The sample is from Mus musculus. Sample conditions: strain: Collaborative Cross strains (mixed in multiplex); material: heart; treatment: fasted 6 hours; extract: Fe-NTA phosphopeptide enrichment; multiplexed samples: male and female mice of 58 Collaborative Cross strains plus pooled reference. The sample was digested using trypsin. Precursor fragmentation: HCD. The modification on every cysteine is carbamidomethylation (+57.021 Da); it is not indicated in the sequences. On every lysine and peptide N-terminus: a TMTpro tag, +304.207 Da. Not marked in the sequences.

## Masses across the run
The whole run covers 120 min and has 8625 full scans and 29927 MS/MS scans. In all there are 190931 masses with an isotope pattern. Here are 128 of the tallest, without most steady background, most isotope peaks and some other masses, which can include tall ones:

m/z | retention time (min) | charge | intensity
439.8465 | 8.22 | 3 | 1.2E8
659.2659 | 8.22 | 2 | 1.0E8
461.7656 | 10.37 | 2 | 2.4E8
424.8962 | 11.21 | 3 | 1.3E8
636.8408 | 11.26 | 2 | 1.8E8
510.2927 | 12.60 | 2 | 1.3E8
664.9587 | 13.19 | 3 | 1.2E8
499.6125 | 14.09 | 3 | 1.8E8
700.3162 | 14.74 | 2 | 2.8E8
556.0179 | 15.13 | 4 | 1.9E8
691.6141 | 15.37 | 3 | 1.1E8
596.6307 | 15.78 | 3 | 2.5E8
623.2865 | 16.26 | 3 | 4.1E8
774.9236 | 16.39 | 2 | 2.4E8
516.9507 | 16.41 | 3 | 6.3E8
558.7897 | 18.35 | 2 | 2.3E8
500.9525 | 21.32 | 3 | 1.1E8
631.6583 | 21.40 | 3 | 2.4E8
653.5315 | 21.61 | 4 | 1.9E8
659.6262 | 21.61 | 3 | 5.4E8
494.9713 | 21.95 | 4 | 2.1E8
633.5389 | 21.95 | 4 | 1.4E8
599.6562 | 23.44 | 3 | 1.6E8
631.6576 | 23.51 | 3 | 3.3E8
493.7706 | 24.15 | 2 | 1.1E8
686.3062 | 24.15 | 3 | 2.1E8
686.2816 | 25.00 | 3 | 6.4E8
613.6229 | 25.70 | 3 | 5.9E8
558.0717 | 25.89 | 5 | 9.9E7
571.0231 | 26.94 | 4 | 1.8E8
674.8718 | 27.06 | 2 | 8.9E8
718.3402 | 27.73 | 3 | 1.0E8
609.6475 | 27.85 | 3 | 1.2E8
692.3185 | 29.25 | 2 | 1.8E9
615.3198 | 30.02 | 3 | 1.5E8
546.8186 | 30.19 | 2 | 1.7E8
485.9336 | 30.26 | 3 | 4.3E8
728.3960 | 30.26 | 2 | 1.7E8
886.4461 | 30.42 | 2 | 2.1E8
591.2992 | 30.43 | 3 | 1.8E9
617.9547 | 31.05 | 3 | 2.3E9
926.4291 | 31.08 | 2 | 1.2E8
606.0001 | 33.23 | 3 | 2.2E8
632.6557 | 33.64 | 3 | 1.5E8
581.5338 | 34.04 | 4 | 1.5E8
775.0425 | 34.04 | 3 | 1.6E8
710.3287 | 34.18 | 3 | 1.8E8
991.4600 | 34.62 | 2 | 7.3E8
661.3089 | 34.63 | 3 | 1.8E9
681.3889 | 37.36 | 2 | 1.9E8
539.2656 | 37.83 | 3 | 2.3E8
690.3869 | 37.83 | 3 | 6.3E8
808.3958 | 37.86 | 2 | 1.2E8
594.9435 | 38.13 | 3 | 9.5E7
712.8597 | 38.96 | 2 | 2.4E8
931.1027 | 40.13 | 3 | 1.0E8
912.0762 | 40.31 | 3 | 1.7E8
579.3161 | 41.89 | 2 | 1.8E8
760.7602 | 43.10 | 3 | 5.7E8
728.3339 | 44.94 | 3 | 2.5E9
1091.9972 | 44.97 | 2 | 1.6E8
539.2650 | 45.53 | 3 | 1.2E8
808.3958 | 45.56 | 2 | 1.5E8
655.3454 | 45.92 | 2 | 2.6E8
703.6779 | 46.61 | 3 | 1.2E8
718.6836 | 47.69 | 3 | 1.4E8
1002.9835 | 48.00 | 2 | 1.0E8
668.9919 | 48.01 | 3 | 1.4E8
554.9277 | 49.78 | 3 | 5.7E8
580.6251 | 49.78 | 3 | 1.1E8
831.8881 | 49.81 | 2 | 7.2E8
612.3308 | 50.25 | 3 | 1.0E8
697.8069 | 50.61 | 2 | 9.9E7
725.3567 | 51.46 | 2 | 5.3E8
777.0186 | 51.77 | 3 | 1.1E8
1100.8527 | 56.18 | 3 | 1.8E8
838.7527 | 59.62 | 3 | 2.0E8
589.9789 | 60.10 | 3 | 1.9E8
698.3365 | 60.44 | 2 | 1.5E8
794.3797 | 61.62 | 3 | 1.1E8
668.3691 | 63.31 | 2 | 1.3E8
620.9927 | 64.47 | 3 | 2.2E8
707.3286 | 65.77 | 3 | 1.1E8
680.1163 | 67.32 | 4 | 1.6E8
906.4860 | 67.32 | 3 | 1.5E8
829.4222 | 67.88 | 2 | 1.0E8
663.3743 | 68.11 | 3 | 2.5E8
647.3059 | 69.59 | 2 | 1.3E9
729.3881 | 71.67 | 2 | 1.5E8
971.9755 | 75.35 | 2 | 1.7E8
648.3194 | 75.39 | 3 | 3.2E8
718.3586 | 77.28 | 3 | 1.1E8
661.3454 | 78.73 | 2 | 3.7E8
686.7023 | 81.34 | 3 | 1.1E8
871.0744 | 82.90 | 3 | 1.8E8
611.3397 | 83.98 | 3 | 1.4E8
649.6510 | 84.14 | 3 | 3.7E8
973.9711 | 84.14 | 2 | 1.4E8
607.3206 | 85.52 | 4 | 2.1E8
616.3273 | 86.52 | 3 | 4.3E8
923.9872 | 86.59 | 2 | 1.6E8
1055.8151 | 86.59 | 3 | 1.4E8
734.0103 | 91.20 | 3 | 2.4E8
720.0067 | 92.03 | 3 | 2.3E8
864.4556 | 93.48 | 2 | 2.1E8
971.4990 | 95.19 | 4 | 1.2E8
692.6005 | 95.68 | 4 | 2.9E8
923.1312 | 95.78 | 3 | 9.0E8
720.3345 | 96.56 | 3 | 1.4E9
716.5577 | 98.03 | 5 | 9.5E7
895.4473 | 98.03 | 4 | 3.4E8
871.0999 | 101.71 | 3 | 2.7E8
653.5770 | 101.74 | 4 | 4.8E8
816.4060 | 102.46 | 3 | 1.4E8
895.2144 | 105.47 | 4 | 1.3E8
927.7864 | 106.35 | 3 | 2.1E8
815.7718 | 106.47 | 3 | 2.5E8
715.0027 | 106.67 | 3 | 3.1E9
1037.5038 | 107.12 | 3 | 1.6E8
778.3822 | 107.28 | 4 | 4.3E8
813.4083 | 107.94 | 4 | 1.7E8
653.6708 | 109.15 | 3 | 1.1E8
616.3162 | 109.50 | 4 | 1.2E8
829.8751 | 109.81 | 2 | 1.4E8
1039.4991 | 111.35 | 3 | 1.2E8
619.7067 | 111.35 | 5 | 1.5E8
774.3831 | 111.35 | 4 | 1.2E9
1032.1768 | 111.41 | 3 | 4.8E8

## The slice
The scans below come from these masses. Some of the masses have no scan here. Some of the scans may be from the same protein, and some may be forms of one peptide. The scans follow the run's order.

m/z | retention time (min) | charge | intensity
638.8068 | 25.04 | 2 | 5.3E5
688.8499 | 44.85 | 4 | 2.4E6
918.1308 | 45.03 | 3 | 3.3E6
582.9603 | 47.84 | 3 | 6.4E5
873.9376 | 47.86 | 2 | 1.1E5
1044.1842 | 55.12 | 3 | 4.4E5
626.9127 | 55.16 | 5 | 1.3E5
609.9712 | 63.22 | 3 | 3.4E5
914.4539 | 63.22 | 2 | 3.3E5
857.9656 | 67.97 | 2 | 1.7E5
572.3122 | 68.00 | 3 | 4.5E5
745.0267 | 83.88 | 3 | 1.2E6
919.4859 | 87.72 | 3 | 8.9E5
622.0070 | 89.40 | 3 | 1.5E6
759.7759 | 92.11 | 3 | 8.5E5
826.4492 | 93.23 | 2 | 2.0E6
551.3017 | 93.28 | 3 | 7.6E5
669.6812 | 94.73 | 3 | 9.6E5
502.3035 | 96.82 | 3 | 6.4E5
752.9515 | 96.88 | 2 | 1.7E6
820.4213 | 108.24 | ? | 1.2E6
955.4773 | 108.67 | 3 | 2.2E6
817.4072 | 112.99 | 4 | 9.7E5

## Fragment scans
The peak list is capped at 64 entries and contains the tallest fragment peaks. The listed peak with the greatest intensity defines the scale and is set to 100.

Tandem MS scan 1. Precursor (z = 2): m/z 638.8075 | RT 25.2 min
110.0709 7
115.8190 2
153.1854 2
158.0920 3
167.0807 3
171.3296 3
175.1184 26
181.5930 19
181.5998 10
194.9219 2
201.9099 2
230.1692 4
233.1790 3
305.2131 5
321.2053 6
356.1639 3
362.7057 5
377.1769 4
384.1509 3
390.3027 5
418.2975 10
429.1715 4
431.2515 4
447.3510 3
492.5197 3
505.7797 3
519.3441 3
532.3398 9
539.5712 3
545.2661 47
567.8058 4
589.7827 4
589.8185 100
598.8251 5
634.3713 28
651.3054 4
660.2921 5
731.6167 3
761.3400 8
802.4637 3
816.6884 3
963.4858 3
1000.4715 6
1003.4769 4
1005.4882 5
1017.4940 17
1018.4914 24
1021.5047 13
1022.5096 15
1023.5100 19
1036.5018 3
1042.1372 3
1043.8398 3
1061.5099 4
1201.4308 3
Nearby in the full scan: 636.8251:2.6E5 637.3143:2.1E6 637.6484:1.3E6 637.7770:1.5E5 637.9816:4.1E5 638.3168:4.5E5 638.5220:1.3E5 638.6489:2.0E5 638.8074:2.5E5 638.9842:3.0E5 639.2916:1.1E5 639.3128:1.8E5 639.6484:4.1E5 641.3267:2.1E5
Peaks accounted for: [(175.1184, "y1"), (377.1769, "y3"), (418.2975, "b1"), (519.3441, "b2"), (634.3713, "b3"), (158.0920, "y1-NH3"), (545.2661, "y5-H3PO4"), (660.2921, "y6-H3PO4"), (761.3400, "y7-H3PO4"), (802.4637, "b5-H3PO4"), (390.3027, "a1"), (589.8185, "prec-H3PO4++"), (305.2131, "cleaved tag")]
Top hit: ITDVS(ph)SDR [0.98]
From: Titin (Ttn, A2ASS6)

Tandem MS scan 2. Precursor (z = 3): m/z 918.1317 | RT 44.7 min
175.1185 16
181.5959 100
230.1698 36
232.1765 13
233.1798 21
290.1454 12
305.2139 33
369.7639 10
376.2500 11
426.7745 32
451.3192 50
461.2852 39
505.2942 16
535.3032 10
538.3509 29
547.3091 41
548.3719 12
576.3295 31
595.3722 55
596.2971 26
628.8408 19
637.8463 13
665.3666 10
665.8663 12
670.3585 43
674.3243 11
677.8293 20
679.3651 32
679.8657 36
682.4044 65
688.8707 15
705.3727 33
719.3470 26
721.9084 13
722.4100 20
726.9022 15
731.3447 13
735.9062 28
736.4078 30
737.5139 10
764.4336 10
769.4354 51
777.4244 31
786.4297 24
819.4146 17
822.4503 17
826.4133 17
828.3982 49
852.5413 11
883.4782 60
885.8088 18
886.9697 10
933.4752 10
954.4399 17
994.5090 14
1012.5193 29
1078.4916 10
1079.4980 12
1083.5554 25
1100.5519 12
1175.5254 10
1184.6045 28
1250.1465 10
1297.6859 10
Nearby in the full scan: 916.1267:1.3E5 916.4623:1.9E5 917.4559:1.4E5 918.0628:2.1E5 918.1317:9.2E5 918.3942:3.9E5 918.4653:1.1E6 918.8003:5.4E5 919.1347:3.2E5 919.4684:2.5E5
Peaks accounted for: [(451.3192, "y1"), (538.3509, "y2"), (595.3722, "y3"), (682.4044, "y4"), (769.4354, "y5"), (883.4782, "y6"), (1012.5193, "y7"), (1083.5554, "y8"), (1184.6045, "y9"), (1297.6859, "y10"), (737.5139, "b1"), (852.5413, "b2"), (426.7745, "b2++"), (596.2971, "b5++"), (677.8293, "b6++"), (994.5090, "y7-H2O"), (461.2852, "b3-H3PO4++"), (547.3091, "b5-H3PO4++"), (628.8408, "b6-H3PO4++"), (679.3651, "b7-H3PO4++"), (719.3470, "b7-H2O++"), (735.9062, "b8-H3PO4++"), (786.4297, "b9-H3PO4++"), (826.4133, "b9-H2O++"), (305.2139, "cleaved tag"), (679.8657, "b7-H3PO4++ iso1"), (736.4078, "b8-H3PO4++ iso1")]
Top hit: KDS(ph)GDYTITAENSSGSK [0.99]
From: Titin (Ttn, A2ASS6)

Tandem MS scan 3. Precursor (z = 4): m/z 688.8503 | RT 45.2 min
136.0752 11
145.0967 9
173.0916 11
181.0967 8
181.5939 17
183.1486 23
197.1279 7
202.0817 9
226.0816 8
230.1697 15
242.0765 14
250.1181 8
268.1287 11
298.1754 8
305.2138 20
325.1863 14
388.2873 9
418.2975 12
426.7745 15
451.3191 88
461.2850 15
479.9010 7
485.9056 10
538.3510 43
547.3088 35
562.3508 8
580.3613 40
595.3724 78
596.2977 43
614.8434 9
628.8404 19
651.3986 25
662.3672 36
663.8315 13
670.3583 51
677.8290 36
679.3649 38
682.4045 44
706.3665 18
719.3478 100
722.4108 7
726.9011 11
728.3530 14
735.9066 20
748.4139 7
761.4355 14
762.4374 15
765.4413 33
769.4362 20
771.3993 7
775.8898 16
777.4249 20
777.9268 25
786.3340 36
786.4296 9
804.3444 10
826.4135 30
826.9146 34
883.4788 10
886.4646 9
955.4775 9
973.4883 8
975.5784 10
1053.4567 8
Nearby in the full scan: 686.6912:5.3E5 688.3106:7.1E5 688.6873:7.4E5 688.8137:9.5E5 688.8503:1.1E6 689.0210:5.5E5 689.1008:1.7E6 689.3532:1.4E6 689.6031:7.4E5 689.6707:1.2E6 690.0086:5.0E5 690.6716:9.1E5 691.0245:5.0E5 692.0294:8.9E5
The same neutral mass as scan 2, in a different charge state. The peaks in common include that scan's b5++, b6++, y1, y2, y3, y4, y5 and y6.
Peaks accounted for: [(451.3191, "y1"), (538.3510, "y2"), (595.3724, "y3"), (682.4045, "y4"), (769.4362, "y5"), (883.4788, "y6"), (426.7745, "b2++"), (596.2977, "b5++"), (677.8290, "b6++"), (728.3530, "b7++"), (461.2850, "b3-H3PO4++"), (547.3088, "b5-H3PO4++"), (628.8404, "b6-H3PO4++"), (679.3649, "b7-H3PO4++"), (719.3478, "b7-H2O++"), (735.9066, "b8-H3PO4++"), (775.8898, "b8-H2O++"), (786.4296, "b9-H3PO4++"), (826.4135, "b9-H2O++"), (886.4646, "b11-H3PO4++"), (145.0967, "TA-CO internal"), (173.0916, "TA internal"), (202.0817, "NS internal"), (136.0752, "imm. Y"), (305.2138, "cleaved tag"), (826.9146, "b9-H2O++ iso1")]
Top hit: KDS(ph)GDYTITAENSSGSK [0.99]
From: Titin (Ttn, A2ASS6)

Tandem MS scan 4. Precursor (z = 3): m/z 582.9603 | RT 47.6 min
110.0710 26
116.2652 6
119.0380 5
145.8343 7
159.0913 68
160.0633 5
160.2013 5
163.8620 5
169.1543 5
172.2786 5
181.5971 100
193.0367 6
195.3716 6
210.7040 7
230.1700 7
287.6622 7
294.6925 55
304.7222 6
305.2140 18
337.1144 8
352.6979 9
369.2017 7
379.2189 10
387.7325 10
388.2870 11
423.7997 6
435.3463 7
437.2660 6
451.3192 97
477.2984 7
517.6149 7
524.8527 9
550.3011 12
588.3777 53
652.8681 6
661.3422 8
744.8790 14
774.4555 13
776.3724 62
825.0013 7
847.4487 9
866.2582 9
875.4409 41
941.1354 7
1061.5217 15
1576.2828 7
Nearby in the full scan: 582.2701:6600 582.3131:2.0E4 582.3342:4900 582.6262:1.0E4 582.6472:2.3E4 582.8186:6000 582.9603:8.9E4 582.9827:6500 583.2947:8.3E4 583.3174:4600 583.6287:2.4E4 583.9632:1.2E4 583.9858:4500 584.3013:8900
Peaks accounted for: [(451.3192, "y1"), (588.3777, "y2"), (294.6925, "y2++"), (774.4555, "y3"), (387.7325, "y3++"), (437.2660, "y4++"), (477.2984, "b2"), (379.2189, "y3-NH3++"), (661.3422, "b4-H3PO4"), (776.3724, "b5-H3PO4"), (875.4409, "b6-H3PO4"), (1061.5217, "b7-H3PO4"), (550.3011, "prec-H3PO4+++"), (110.0710, "imm. H"), (159.0913, "imm. W"), (305.2140, "cleaved tag")]
Top hit: ATDS(ph)DVWHK [0.90]
From: Titin (Ttn, A2ASS6)

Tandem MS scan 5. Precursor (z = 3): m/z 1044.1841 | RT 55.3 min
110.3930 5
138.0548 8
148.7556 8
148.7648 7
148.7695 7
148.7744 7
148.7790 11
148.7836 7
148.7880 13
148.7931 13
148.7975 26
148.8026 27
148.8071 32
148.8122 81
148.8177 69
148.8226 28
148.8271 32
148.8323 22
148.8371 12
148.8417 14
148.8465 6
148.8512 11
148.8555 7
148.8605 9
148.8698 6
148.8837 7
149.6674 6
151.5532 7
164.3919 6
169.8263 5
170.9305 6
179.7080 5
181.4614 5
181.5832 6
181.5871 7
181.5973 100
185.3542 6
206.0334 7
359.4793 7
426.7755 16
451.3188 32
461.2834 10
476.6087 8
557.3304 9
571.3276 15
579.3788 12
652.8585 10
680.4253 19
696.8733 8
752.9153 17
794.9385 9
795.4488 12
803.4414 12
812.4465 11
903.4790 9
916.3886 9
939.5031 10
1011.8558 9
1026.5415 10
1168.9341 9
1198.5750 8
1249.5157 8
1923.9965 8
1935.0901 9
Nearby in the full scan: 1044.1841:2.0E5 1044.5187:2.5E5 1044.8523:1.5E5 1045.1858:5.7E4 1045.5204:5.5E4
Peaks accounted for: [(451.3188, "y1"), (579.3788, "y2"), (680.4253, "y3"), (795.4488, "y4"), (939.5031, "y6"), (1026.5415, "y7"), (426.7755, "b2++"), (461.2834, "b3-H3PO4++"), (571.3276, "b5-H3PO4++"), (652.8585, "b6-H3PO4++"), (752.9153, "b8-H3PO4++"), (803.4414, "b9-H3PO4++"), (903.4790, "b11-H3PO4++")]
Top hit: KDS(ph)GYYSLTAENSSGSDTQK [0.99]
From: Titin (Ttn, A2ASS6)

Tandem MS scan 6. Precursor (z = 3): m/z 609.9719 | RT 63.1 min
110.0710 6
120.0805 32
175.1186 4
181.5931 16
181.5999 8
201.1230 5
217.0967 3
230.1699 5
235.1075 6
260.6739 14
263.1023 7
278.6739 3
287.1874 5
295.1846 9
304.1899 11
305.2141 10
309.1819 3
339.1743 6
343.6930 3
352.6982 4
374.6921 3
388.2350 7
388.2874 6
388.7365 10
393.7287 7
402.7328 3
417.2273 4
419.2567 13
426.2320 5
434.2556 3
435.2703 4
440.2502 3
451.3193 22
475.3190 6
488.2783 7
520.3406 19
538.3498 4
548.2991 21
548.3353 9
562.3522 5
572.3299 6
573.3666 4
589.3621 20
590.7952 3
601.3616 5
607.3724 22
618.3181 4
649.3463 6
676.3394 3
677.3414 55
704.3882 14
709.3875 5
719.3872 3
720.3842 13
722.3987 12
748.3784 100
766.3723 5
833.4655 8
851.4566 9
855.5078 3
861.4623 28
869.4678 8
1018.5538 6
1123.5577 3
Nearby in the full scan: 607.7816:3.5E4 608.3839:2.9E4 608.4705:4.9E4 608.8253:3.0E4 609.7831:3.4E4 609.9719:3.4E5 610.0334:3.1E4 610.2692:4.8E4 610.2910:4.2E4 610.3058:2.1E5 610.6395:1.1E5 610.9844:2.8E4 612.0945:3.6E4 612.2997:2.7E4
Peaks accounted for: [(451.3193, "y1"), (618.3181, "y2"), (419.2567, "b1"), (548.2991, "b2"), (677.3414, "b3"), (748.3784, "b4"), (861.4623, "b5"), (1123.5577, "b7"), (520.3406, "y2-H3PO4"), (260.6739, "y2-H3PO4++"), (607.3724, "y3-H3PO4"), (304.1899, "y3-H3PO4++"), (722.3987, "y4-H3PO4"), (869.4678, "y5-H3PO4"), (649.3463, "a3"), (720.3842, "a4"), (833.4655, "a5"), (235.1075, "FD-CO internal"), (263.1023, "FD internal"), (120.0805, "imm. F"), (305.2141, "cleaved tag")]
Top hit: NEEAIFDSS(ph)K [0.95]
From: Titin (Ttn, A2ASS6)

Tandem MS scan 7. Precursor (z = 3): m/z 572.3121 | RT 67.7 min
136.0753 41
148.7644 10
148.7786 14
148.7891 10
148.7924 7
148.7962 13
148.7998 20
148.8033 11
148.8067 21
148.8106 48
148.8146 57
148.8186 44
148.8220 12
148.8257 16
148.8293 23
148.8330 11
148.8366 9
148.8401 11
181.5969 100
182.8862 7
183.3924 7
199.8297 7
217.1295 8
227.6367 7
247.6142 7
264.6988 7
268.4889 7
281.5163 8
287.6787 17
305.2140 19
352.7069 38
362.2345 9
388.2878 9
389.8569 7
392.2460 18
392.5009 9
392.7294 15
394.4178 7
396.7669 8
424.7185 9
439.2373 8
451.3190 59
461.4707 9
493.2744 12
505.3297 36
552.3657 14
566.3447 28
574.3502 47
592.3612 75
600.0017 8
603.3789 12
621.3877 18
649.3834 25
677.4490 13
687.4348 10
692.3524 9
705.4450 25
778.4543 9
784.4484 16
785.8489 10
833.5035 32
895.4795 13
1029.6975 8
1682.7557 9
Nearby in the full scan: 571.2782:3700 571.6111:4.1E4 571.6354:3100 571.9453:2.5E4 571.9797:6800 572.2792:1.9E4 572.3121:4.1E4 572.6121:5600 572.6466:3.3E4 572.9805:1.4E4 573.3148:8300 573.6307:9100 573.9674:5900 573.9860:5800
Peaks accounted for: [(451.3190, "y1"), (552.3657, "y2"), (392.2460, "b1"), (505.3297, "b2"), (592.3612, "b3"), (705.4450, "b4"), (833.5035, "b5"), (621.3877, "y3-H3PO4"), (784.4484, "y4-H3PO4"), (392.7294, "y4-H3PO4++"), (574.3502, "b3-H2O"), (687.4348, "b4-H2O"), (677.4490, "a4"), (136.0753, "imm. Y"), (305.2140, "cleaved tag")]
Top hit: SLSLQYS(ph)TK [0.99]
From: Titin (Ttn, A2ASS6)

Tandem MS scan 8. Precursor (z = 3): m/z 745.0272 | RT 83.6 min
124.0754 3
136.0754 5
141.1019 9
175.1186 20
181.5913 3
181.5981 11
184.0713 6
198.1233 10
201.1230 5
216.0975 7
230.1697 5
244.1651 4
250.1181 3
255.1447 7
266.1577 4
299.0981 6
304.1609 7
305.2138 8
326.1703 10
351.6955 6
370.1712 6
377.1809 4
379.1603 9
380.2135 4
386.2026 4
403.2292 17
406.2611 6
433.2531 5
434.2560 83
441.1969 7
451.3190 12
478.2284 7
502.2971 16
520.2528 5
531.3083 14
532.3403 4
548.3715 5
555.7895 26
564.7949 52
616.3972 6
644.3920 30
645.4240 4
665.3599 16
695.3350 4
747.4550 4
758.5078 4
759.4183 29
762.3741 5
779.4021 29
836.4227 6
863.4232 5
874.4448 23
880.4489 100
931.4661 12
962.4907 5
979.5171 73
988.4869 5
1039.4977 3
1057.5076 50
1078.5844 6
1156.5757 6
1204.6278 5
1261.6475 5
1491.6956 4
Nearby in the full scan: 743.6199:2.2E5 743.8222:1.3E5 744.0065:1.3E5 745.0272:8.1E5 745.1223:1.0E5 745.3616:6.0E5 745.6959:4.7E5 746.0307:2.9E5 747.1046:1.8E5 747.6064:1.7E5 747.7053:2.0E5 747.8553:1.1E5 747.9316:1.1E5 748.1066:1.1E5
Peaks accounted for: [(175.1186, "y1"), (304.1609, "y2"), (403.2292, "y3"), (502.2971, "y4"), (665.3599, "y5"), (779.4021, "y6"), (880.4489, "y7"), (979.5171, "y8"), (1078.5844, "y9"), (434.2560, "b1"), (531.3083, "b2"), (644.3920, "b3"), (759.4183, "b4"), (874.4448, "b5"), (931.4661, "b6"), (988.4869, "b7"), (386.2026, "y3-NH3"), (762.3741, "y6-NH3"), (863.4232, "y7-NH3"), (962.4907, "y8-NH3"), (1204.6278, "y11-H3PO4"), (1261.6475, "y12-H3PO4"), (1491.6956, "y14-H3PO4"), (1057.5076, "b8-H3PO4"), (1156.5757, "b9-H3PO4"), (406.2611, "a1"), (616.3972, "a3"), (201.1230, "VT internal"), (216.0975, "TN internal"), (326.1703, "PLD internal"), (377.1809, "NYV internal"), (379.1603, "TNY internal"), (441.1969, "PLDD internal"), (478.2284, "VTNY internal"), (136.0754, "imm. Y"), (305.2138, "cleaved tag")]
Top hit: EPLDDGGS(ph)VVTNYVVER [0.99]
From: Titin (Ttn, A2ASS6)

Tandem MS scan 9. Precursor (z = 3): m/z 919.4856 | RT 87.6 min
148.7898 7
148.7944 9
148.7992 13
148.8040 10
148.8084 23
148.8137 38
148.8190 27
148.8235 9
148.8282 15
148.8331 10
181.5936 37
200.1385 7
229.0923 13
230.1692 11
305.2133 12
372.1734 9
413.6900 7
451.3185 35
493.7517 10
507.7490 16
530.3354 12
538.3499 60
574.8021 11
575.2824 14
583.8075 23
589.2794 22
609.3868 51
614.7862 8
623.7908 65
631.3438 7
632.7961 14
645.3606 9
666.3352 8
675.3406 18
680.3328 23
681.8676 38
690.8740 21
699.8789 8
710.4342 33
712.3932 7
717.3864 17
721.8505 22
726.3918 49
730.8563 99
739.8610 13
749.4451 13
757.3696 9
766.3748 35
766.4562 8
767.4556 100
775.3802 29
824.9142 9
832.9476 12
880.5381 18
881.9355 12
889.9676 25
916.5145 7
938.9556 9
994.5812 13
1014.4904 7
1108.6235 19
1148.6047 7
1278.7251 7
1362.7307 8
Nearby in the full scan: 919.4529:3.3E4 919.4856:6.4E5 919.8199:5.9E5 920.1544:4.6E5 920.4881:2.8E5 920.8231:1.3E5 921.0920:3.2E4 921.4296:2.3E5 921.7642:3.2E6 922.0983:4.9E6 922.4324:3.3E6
Peaks accounted for: [(451.3185, "y1"), (538.3499, "y2"), (609.3868, "y3"), (710.4342, "y4"), (767.4556, "y5"), (880.5381, "y6"), (994.5812, "y7"), (1108.6235, "y8"), (1278.7251, "y10"), (372.1734, "b3++"), (1014.4904, "b6"), (507.7490, "b6++"), (589.2794, "b7++"), (632.7961, "b8++"), (739.8610, "b10++"), (775.3802, "b11++"), (824.9142, "b12++"), (881.9355, "b13++"), (938.9556, "b14++"), (749.4451, "y5-H2O"), (530.3354, "b2-H3PO4"), (645.3606, "b3-H3PO4"), (413.6900, "b4-H2O++"), (916.5145, "b6-H3PO4"), (583.8075, "b8-H3PO4++"), (623.7908, "b8-H2O++"), (680.3328, "b9-H2O++"), (690.8740, "b10-H3PO4++"), (730.8563, "b10-H2O++"), (726.3918, "b11-H3PO4++"), (766.3748, "b11-H2O++"), (832.9476, "b13-H3PO4++"), (889.9676, "b14-H3PO4++"), (229.0923, "NN internal"), (305.2133, "cleaved tag")]
Top hit: RS(ph)DTGLYSITAVNNLGTASK [0.90]; else RSDT(ph)GLYSITAVNNLGTASK [0.10]
The fragments leave the site open.
From: Titin (Ttn, A2ASS6)

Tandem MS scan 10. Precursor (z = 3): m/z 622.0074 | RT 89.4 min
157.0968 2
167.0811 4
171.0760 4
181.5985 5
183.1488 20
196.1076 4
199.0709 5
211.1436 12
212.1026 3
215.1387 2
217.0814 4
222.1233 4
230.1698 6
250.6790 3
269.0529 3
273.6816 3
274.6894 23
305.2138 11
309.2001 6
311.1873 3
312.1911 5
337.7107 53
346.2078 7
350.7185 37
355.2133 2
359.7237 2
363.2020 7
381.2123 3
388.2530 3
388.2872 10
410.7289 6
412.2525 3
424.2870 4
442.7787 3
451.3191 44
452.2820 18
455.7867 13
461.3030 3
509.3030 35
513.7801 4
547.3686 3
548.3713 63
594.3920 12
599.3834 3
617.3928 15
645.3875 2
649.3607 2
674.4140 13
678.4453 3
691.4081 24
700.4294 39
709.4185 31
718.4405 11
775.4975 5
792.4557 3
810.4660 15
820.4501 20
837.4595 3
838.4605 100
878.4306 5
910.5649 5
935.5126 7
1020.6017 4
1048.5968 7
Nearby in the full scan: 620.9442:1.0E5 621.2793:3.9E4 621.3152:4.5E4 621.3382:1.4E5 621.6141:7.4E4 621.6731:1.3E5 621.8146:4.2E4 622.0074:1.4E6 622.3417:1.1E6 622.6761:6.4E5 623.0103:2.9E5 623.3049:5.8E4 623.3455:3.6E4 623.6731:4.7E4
Peaks accounted for: [(451.3191, "y1"), (548.3713, "y2"), (274.6894, "y2++"), (513.7801, "y6++"), (452.2820, "b1"), (509.3030, "b2"), (709.4185, "b4"), (838.4605, "b5"), (935.5126, "b6"), (1048.5968, "b7"), (617.3928, "y3-H3PO4"), (309.2001, "y3-H3PO4++"), (718.4405, "y4-H3PO4"), (359.7237, "y4-H3PO4++"), (691.4081, "b4-H2O"), (820.4501, "b5-H2O"), (424.2870, "a1"), (594.3920, "a3"), (810.4660, "a5"), (1020.6017, "a7"), (183.1488, "PL-CO internal"), (199.0709, "SE-H2O internal"), (211.1436, "PL internal"), (215.1387, "LT internal"), (217.0814, "SE internal"), (269.0529, "TS(ph) internal"), (312.1911, "PLT internal"), (305.2138, "cleaved tag")]
Top hit: FGISEPLTS(ph)PK [0.99]
From: Titin (Ttn, A2ASS6)

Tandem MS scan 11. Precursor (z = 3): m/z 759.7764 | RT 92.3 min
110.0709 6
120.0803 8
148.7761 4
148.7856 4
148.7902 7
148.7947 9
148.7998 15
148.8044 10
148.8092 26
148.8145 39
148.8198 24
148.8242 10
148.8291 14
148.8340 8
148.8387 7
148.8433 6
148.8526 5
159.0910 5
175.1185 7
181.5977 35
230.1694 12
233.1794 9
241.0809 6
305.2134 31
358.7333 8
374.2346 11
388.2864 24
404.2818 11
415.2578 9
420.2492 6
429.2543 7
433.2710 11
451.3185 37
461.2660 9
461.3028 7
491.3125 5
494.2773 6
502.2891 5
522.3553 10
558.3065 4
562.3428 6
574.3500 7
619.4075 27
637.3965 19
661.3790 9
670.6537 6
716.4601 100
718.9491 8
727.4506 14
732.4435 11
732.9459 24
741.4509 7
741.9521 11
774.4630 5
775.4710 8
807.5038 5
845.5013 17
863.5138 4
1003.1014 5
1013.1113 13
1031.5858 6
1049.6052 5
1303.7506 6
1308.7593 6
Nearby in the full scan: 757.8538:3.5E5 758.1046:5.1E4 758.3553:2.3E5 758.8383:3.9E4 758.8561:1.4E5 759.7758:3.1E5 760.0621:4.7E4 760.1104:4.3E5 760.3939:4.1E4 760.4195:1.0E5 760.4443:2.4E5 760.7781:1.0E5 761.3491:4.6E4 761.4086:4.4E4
Peaks accounted for: [(451.3185, "y1"), (522.3553, "y2"), (619.4075, "y3"), (716.4601, "y4"), (358.7333, "y4++"), (461.2660, "b2-H3PO4"), (574.3500, "b3-H3PO4"), (661.3790, "b4-H3PO4"), (774.4630, "b5-H3PO4"), (845.5013, "b6-H3PO4"), (1031.5858, "b7-H3PO4"), (732.4435, "b8-H3PO4++"), (159.0910, "imm. W"), (305.2134, "cleaved tag")]
Top hit: S(ph)SISLAWKPPAK [0.75]; else SS(ph)ISLAWKPPAK [0.20]; else SSIS(ph)LAWKPPAK [0.05]
The fragments leave the site open.
From: Titin (Ttn, A2ASS6)

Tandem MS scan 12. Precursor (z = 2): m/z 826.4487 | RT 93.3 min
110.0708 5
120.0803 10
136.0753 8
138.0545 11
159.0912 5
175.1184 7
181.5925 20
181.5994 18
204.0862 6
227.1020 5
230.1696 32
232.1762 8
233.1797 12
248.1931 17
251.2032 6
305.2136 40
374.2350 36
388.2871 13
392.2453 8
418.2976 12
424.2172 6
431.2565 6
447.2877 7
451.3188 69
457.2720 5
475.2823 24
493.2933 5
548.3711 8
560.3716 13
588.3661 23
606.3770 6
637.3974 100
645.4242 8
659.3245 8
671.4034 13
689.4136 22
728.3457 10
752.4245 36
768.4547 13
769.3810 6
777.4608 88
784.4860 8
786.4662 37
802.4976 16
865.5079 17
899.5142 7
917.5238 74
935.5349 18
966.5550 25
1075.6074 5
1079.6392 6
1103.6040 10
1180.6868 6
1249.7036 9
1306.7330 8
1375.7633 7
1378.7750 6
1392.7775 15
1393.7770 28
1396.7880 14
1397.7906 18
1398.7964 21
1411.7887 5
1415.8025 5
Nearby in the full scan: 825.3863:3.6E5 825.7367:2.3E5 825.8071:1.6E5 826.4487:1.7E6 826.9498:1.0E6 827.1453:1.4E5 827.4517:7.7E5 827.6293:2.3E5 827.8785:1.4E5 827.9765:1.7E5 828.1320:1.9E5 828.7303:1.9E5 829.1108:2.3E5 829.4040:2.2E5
Peaks accounted for: [(451.3188, "y1"), (637.3974, "y2"), (752.4245, "y3"), (865.5079, "y4"), (966.5550, "y5"), (1079.6392, "y6"), (1180.6868, "y7"), (475.2823, "b2-H3PO4"), (588.3661, "b3-H3PO4"), (689.4136, "b4-H3PO4"), (769.3810, "b4-H2O"), (802.4976, "b5-H3PO4"), (917.5238, "b6-H3PO4"), (1103.6040, "b7-H3PO4"), (777.4608, "prec-H3PO4++"), (159.0912, "imm. W"), (305.2136, "cleaved tag")]
Top hit: S(ph)TITLDWK [0.90]; else ST(ph)ITLDWK [0.10]
The fragments leave the site open.
From: Titin (Ttn, A2ASS6)

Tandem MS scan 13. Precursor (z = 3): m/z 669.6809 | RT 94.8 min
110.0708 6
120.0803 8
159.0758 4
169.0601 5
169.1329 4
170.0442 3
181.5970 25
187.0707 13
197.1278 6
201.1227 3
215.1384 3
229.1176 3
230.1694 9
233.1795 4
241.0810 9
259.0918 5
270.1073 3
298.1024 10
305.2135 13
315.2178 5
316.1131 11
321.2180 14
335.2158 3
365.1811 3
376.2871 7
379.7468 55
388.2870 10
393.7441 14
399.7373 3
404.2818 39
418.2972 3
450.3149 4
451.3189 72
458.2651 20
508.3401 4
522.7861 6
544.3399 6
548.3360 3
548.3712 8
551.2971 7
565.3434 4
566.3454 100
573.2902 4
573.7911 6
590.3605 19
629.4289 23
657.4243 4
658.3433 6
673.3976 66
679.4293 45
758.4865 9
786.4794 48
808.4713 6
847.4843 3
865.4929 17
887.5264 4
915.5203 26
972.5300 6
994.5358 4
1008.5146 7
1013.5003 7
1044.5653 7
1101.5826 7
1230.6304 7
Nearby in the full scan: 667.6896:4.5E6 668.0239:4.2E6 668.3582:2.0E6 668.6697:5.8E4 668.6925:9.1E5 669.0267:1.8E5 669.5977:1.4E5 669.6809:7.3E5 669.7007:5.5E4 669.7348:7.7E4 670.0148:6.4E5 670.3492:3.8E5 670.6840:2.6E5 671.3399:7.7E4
Peaks accounted for: [(451.3189, "y1"), (566.3454, "y2"), (679.4293, "y3"), (808.4713, "y4"), (865.4929, "y5"), (994.5358, "y6"), (404.2818, "b1"), (590.3605, "b2"), (1013.5003, "b5"), (548.3360, "y2-H2O"), (847.4843, "y5-H2O"), (673.3976, "b3-H3PO4"), (786.4794, "b4-H3PO4"), (915.5203, "b5-H3PO4"), (1044.5653, "b6-H3PO4"), (1101.5826, "b7-H3PO4"), (1230.6304, "b8-H3PO4"), (376.2871, "a1"), (159.0758, "EG-CO internal"), (169.0601, "EG-H2O internal"), (187.0707, "EG internal"), (201.1227, "LD-CO internal"), (229.1176, "LD internal"), (241.0810, "EE-H2O internal"), (259.0918, "EE internal"), (298.1024, "EEG-H2O internal"), (316.1131, "EEG internal"), (305.2135, "cleaved tag")]
Top hit: VWT(ph)IEEGELDK [0.99]
From: Titin (Ttn, A2ASS6)

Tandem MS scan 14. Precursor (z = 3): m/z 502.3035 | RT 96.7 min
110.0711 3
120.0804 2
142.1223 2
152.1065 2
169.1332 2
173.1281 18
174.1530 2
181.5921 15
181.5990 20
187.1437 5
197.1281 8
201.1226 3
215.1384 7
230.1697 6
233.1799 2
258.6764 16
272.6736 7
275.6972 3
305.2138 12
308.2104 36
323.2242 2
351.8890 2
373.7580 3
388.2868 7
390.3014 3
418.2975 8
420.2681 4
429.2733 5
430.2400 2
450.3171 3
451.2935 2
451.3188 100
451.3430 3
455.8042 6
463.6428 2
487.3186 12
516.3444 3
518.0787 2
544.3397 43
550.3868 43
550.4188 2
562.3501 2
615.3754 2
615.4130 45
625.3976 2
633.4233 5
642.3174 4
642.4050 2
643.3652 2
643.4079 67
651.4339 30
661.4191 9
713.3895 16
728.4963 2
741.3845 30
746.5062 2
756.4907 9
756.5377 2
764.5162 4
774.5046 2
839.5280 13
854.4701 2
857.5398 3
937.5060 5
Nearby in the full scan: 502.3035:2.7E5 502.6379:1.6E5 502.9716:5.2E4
Peaks accounted for: [(451.3188, "y1"), (550.3868, "y2"), (275.6972, "y2++"), (651.4339, "y3"), (764.5162, "y4"), (418.2975, "b1"), (642.3174, "b3"), (741.3845, "b4"), (854.4701, "b5"), (633.4233, "y3-H2O"), (746.5062, "y4-H2O"), (373.7580, "y4-H2O++"), (487.3186, "b2-H3PO4"), (544.3397, "b3-H3PO4"), (643.4079, "b4-H3PO4"), (756.4907, "b5-H3PO4"), (857.5398, "b6-H3PO4"), (937.5060, "b6-H2O"), (390.3014, "a1"), (713.3895, "a4"), (173.1281, "TV-CO internal"), (187.1437, "LT-CO internal"), (197.1281, "LT-H2O internal"), (201.1226, "TV internal"), (215.1384, "LT internal"), (305.2138, "cleaved tag")]
Top hit: LS(ph)GVLTVK [0.98]
From: Titin (Ttn, A2ASS6)

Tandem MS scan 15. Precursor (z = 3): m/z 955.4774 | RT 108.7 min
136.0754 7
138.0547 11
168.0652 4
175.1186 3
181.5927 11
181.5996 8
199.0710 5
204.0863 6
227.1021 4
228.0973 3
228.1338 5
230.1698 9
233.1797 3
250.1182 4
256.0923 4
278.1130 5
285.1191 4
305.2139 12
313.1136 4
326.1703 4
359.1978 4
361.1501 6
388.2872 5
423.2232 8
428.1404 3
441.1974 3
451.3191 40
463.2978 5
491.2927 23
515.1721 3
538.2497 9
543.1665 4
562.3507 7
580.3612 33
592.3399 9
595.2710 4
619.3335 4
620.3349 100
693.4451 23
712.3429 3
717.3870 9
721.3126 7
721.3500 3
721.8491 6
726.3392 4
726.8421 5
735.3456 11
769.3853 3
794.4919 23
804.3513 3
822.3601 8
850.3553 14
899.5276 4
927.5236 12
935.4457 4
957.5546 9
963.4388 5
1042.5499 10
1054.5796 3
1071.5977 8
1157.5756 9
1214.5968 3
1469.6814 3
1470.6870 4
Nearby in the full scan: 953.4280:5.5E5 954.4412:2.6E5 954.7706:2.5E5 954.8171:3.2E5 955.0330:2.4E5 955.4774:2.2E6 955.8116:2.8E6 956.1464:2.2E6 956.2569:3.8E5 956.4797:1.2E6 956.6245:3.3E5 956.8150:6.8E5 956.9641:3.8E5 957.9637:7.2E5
Peaks accounted for: [(451.3191, "y1"), (580.3612, "y2"), (693.4451, "y3"), (794.4919, "y4"), (957.5546, "y5"), (1071.5977, "y6"), (491.2927, "b1"), (620.3349, "b2"), (717.3870, "b3"), (927.5236, "b5"), (1042.5499, "b6"), (1157.5756, "b7"), (1214.5968, "b8"), (562.3507, "y2-H2O"), (1054.5796, "y6-NH3"), (1469.6814, "b11-H3PO4"), (463.2978, "a1"), (592.3399, "a2"), (899.5276, "a5"), (227.1021, "EP internal"), (228.1338, "IN internal"), (250.1182, "NY-CO internal"), (278.1130, "NY internal"), (326.1703, "PLD internal"), (423.2232, "PPLD internal"), (441.1974, "PLDD internal"), (538.2497, "PPLDD internal"), (595.2710, "PPLDDG internal"), (136.0754, "imm. Y"), (305.2139, "cleaved tag"), (1470.6870, "b11-H3PO4 iso1")]
Top hit: WEPPLDDGGS(ph)EIINYTLEK [0.99]
From: Titin (Ttn, A2ASS6)

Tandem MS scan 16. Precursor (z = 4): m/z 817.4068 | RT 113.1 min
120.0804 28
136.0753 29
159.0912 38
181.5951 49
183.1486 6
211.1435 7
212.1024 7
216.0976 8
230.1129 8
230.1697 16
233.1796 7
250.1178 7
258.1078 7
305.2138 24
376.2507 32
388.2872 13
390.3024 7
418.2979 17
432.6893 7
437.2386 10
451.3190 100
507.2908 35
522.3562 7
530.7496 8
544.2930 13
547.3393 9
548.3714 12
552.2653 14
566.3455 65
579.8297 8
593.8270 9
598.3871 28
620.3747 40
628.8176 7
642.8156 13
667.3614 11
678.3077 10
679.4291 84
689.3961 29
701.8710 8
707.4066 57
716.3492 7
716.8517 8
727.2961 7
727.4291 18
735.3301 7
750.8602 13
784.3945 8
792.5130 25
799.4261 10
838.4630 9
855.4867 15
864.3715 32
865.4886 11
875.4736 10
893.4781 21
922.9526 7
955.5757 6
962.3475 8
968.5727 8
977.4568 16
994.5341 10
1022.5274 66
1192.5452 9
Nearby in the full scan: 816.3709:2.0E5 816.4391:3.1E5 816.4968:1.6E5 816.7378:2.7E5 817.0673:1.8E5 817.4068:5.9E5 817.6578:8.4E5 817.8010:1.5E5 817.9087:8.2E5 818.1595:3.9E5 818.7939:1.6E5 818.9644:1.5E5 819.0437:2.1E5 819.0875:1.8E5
Peaks accounted for: [(451.3190, "y1"), (566.3455, "y2"), (679.4291, "y3"), (792.5130, "y4"), (955.5757, "y5"), (376.2507, "b1"), (507.2908, "b2"), (620.3747, "b3"), (707.4066, "b4"), (893.4781, "b5"), (1022.5274, "b6"), (689.3961, "b4-H2O"), (875.4736, "b5-H2O"), (865.4886, "a5"), (994.5341, "a6"), (183.1486, "PL-CO internal"), (211.1435, "PL internal"), (216.0976, "TN internal"), (437.2386, "EPPL internal"), (552.2653, "PPLED internal"), (136.0753, "imm. Y"), (159.0912, "imm. W"), (305.2138, "cleaved tag")]
Top hit: AMLSWEPPLEDGGS(ph)EITNYIIDK [0.65]; else AMLSWEPPLEDGGSEIT(ph)NYIIDK [0.35]
The fragments leave the site open.
From: Titin (Ttn, A2ASS6)

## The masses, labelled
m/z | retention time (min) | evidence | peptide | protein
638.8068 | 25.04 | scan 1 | ITDVS(ph)SDR | Ttn
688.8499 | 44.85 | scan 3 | KDS(ph)GDYTITAENSSGSK | Ttn
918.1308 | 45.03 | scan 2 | KDS(ph)GDYTITAENSSGSK | Ttn
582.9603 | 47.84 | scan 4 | ATDS(ph)DVWHK | Ttn
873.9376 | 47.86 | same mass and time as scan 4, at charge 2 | ATDS(ph)DVWHK | Ttn
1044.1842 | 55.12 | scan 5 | KDS(ph)GYYSLTAENSSGSDTQK | Ttn
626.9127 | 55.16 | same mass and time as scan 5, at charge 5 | KDS(ph)GYYSLTAENSSGSDTQK | Ttn
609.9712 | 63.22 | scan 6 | NEEAIFDSS(ph)K | Ttn
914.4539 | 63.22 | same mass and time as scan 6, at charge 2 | NEEAIFDSS(ph)K | Ttn
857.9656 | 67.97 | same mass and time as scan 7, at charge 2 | SLSLQYS(ph)TK | Ttn
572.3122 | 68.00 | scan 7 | SLSLQYS(ph)TK | Ttn
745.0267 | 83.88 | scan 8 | EPLDDGGS(ph)VVTNYVVER | Ttn
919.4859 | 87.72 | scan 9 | RS(ph)DTGLYSITAVNNLGTASK (site uncertain) | Ttn
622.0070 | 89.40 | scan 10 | FGISEPLTS(ph)PK | Ttn
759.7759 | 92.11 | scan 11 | S(ph)SISLAWKPPAK (site uncertain) | Ttn
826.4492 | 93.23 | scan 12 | S(ph)TITLDWK (site uncertain) | Ttn
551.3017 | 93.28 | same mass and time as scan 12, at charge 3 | S(ph)TITLDWK (site uncertain) | Ttn
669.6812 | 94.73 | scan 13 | VWT(ph)IEEGELDK | Ttn
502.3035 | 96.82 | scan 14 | LS(ph)GVLTVK | Ttn
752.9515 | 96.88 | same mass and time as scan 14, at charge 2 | LS(ph)GVLTVK | Ttn
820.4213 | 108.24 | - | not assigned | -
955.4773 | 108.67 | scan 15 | WEPPLDDGGS(ph)EIINYTLEK | Ttn
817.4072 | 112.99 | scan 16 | AMLSWEPPLEDGGS(ph)EITNYIIDK (site uncertain) | Ttn

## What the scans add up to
- Scans 1, 2, 3, 4, 5, 6, 7, 8, 9, 10, 11, 12, 13, 14, 15 and 16: 15 peptides of Titin (Ttn, A2ASS6). These scans cover residues 14464-14473, 15613-15621, 16611-16629, 16926-16936, 17098-17105, 17508-17519, 17977-17996, 19121-19137, 19996-20003, 20094-20101, 20753-20772, 20861-20871, 21150-21166, 21194-21216 and 21724-21732 of its 35213 residues.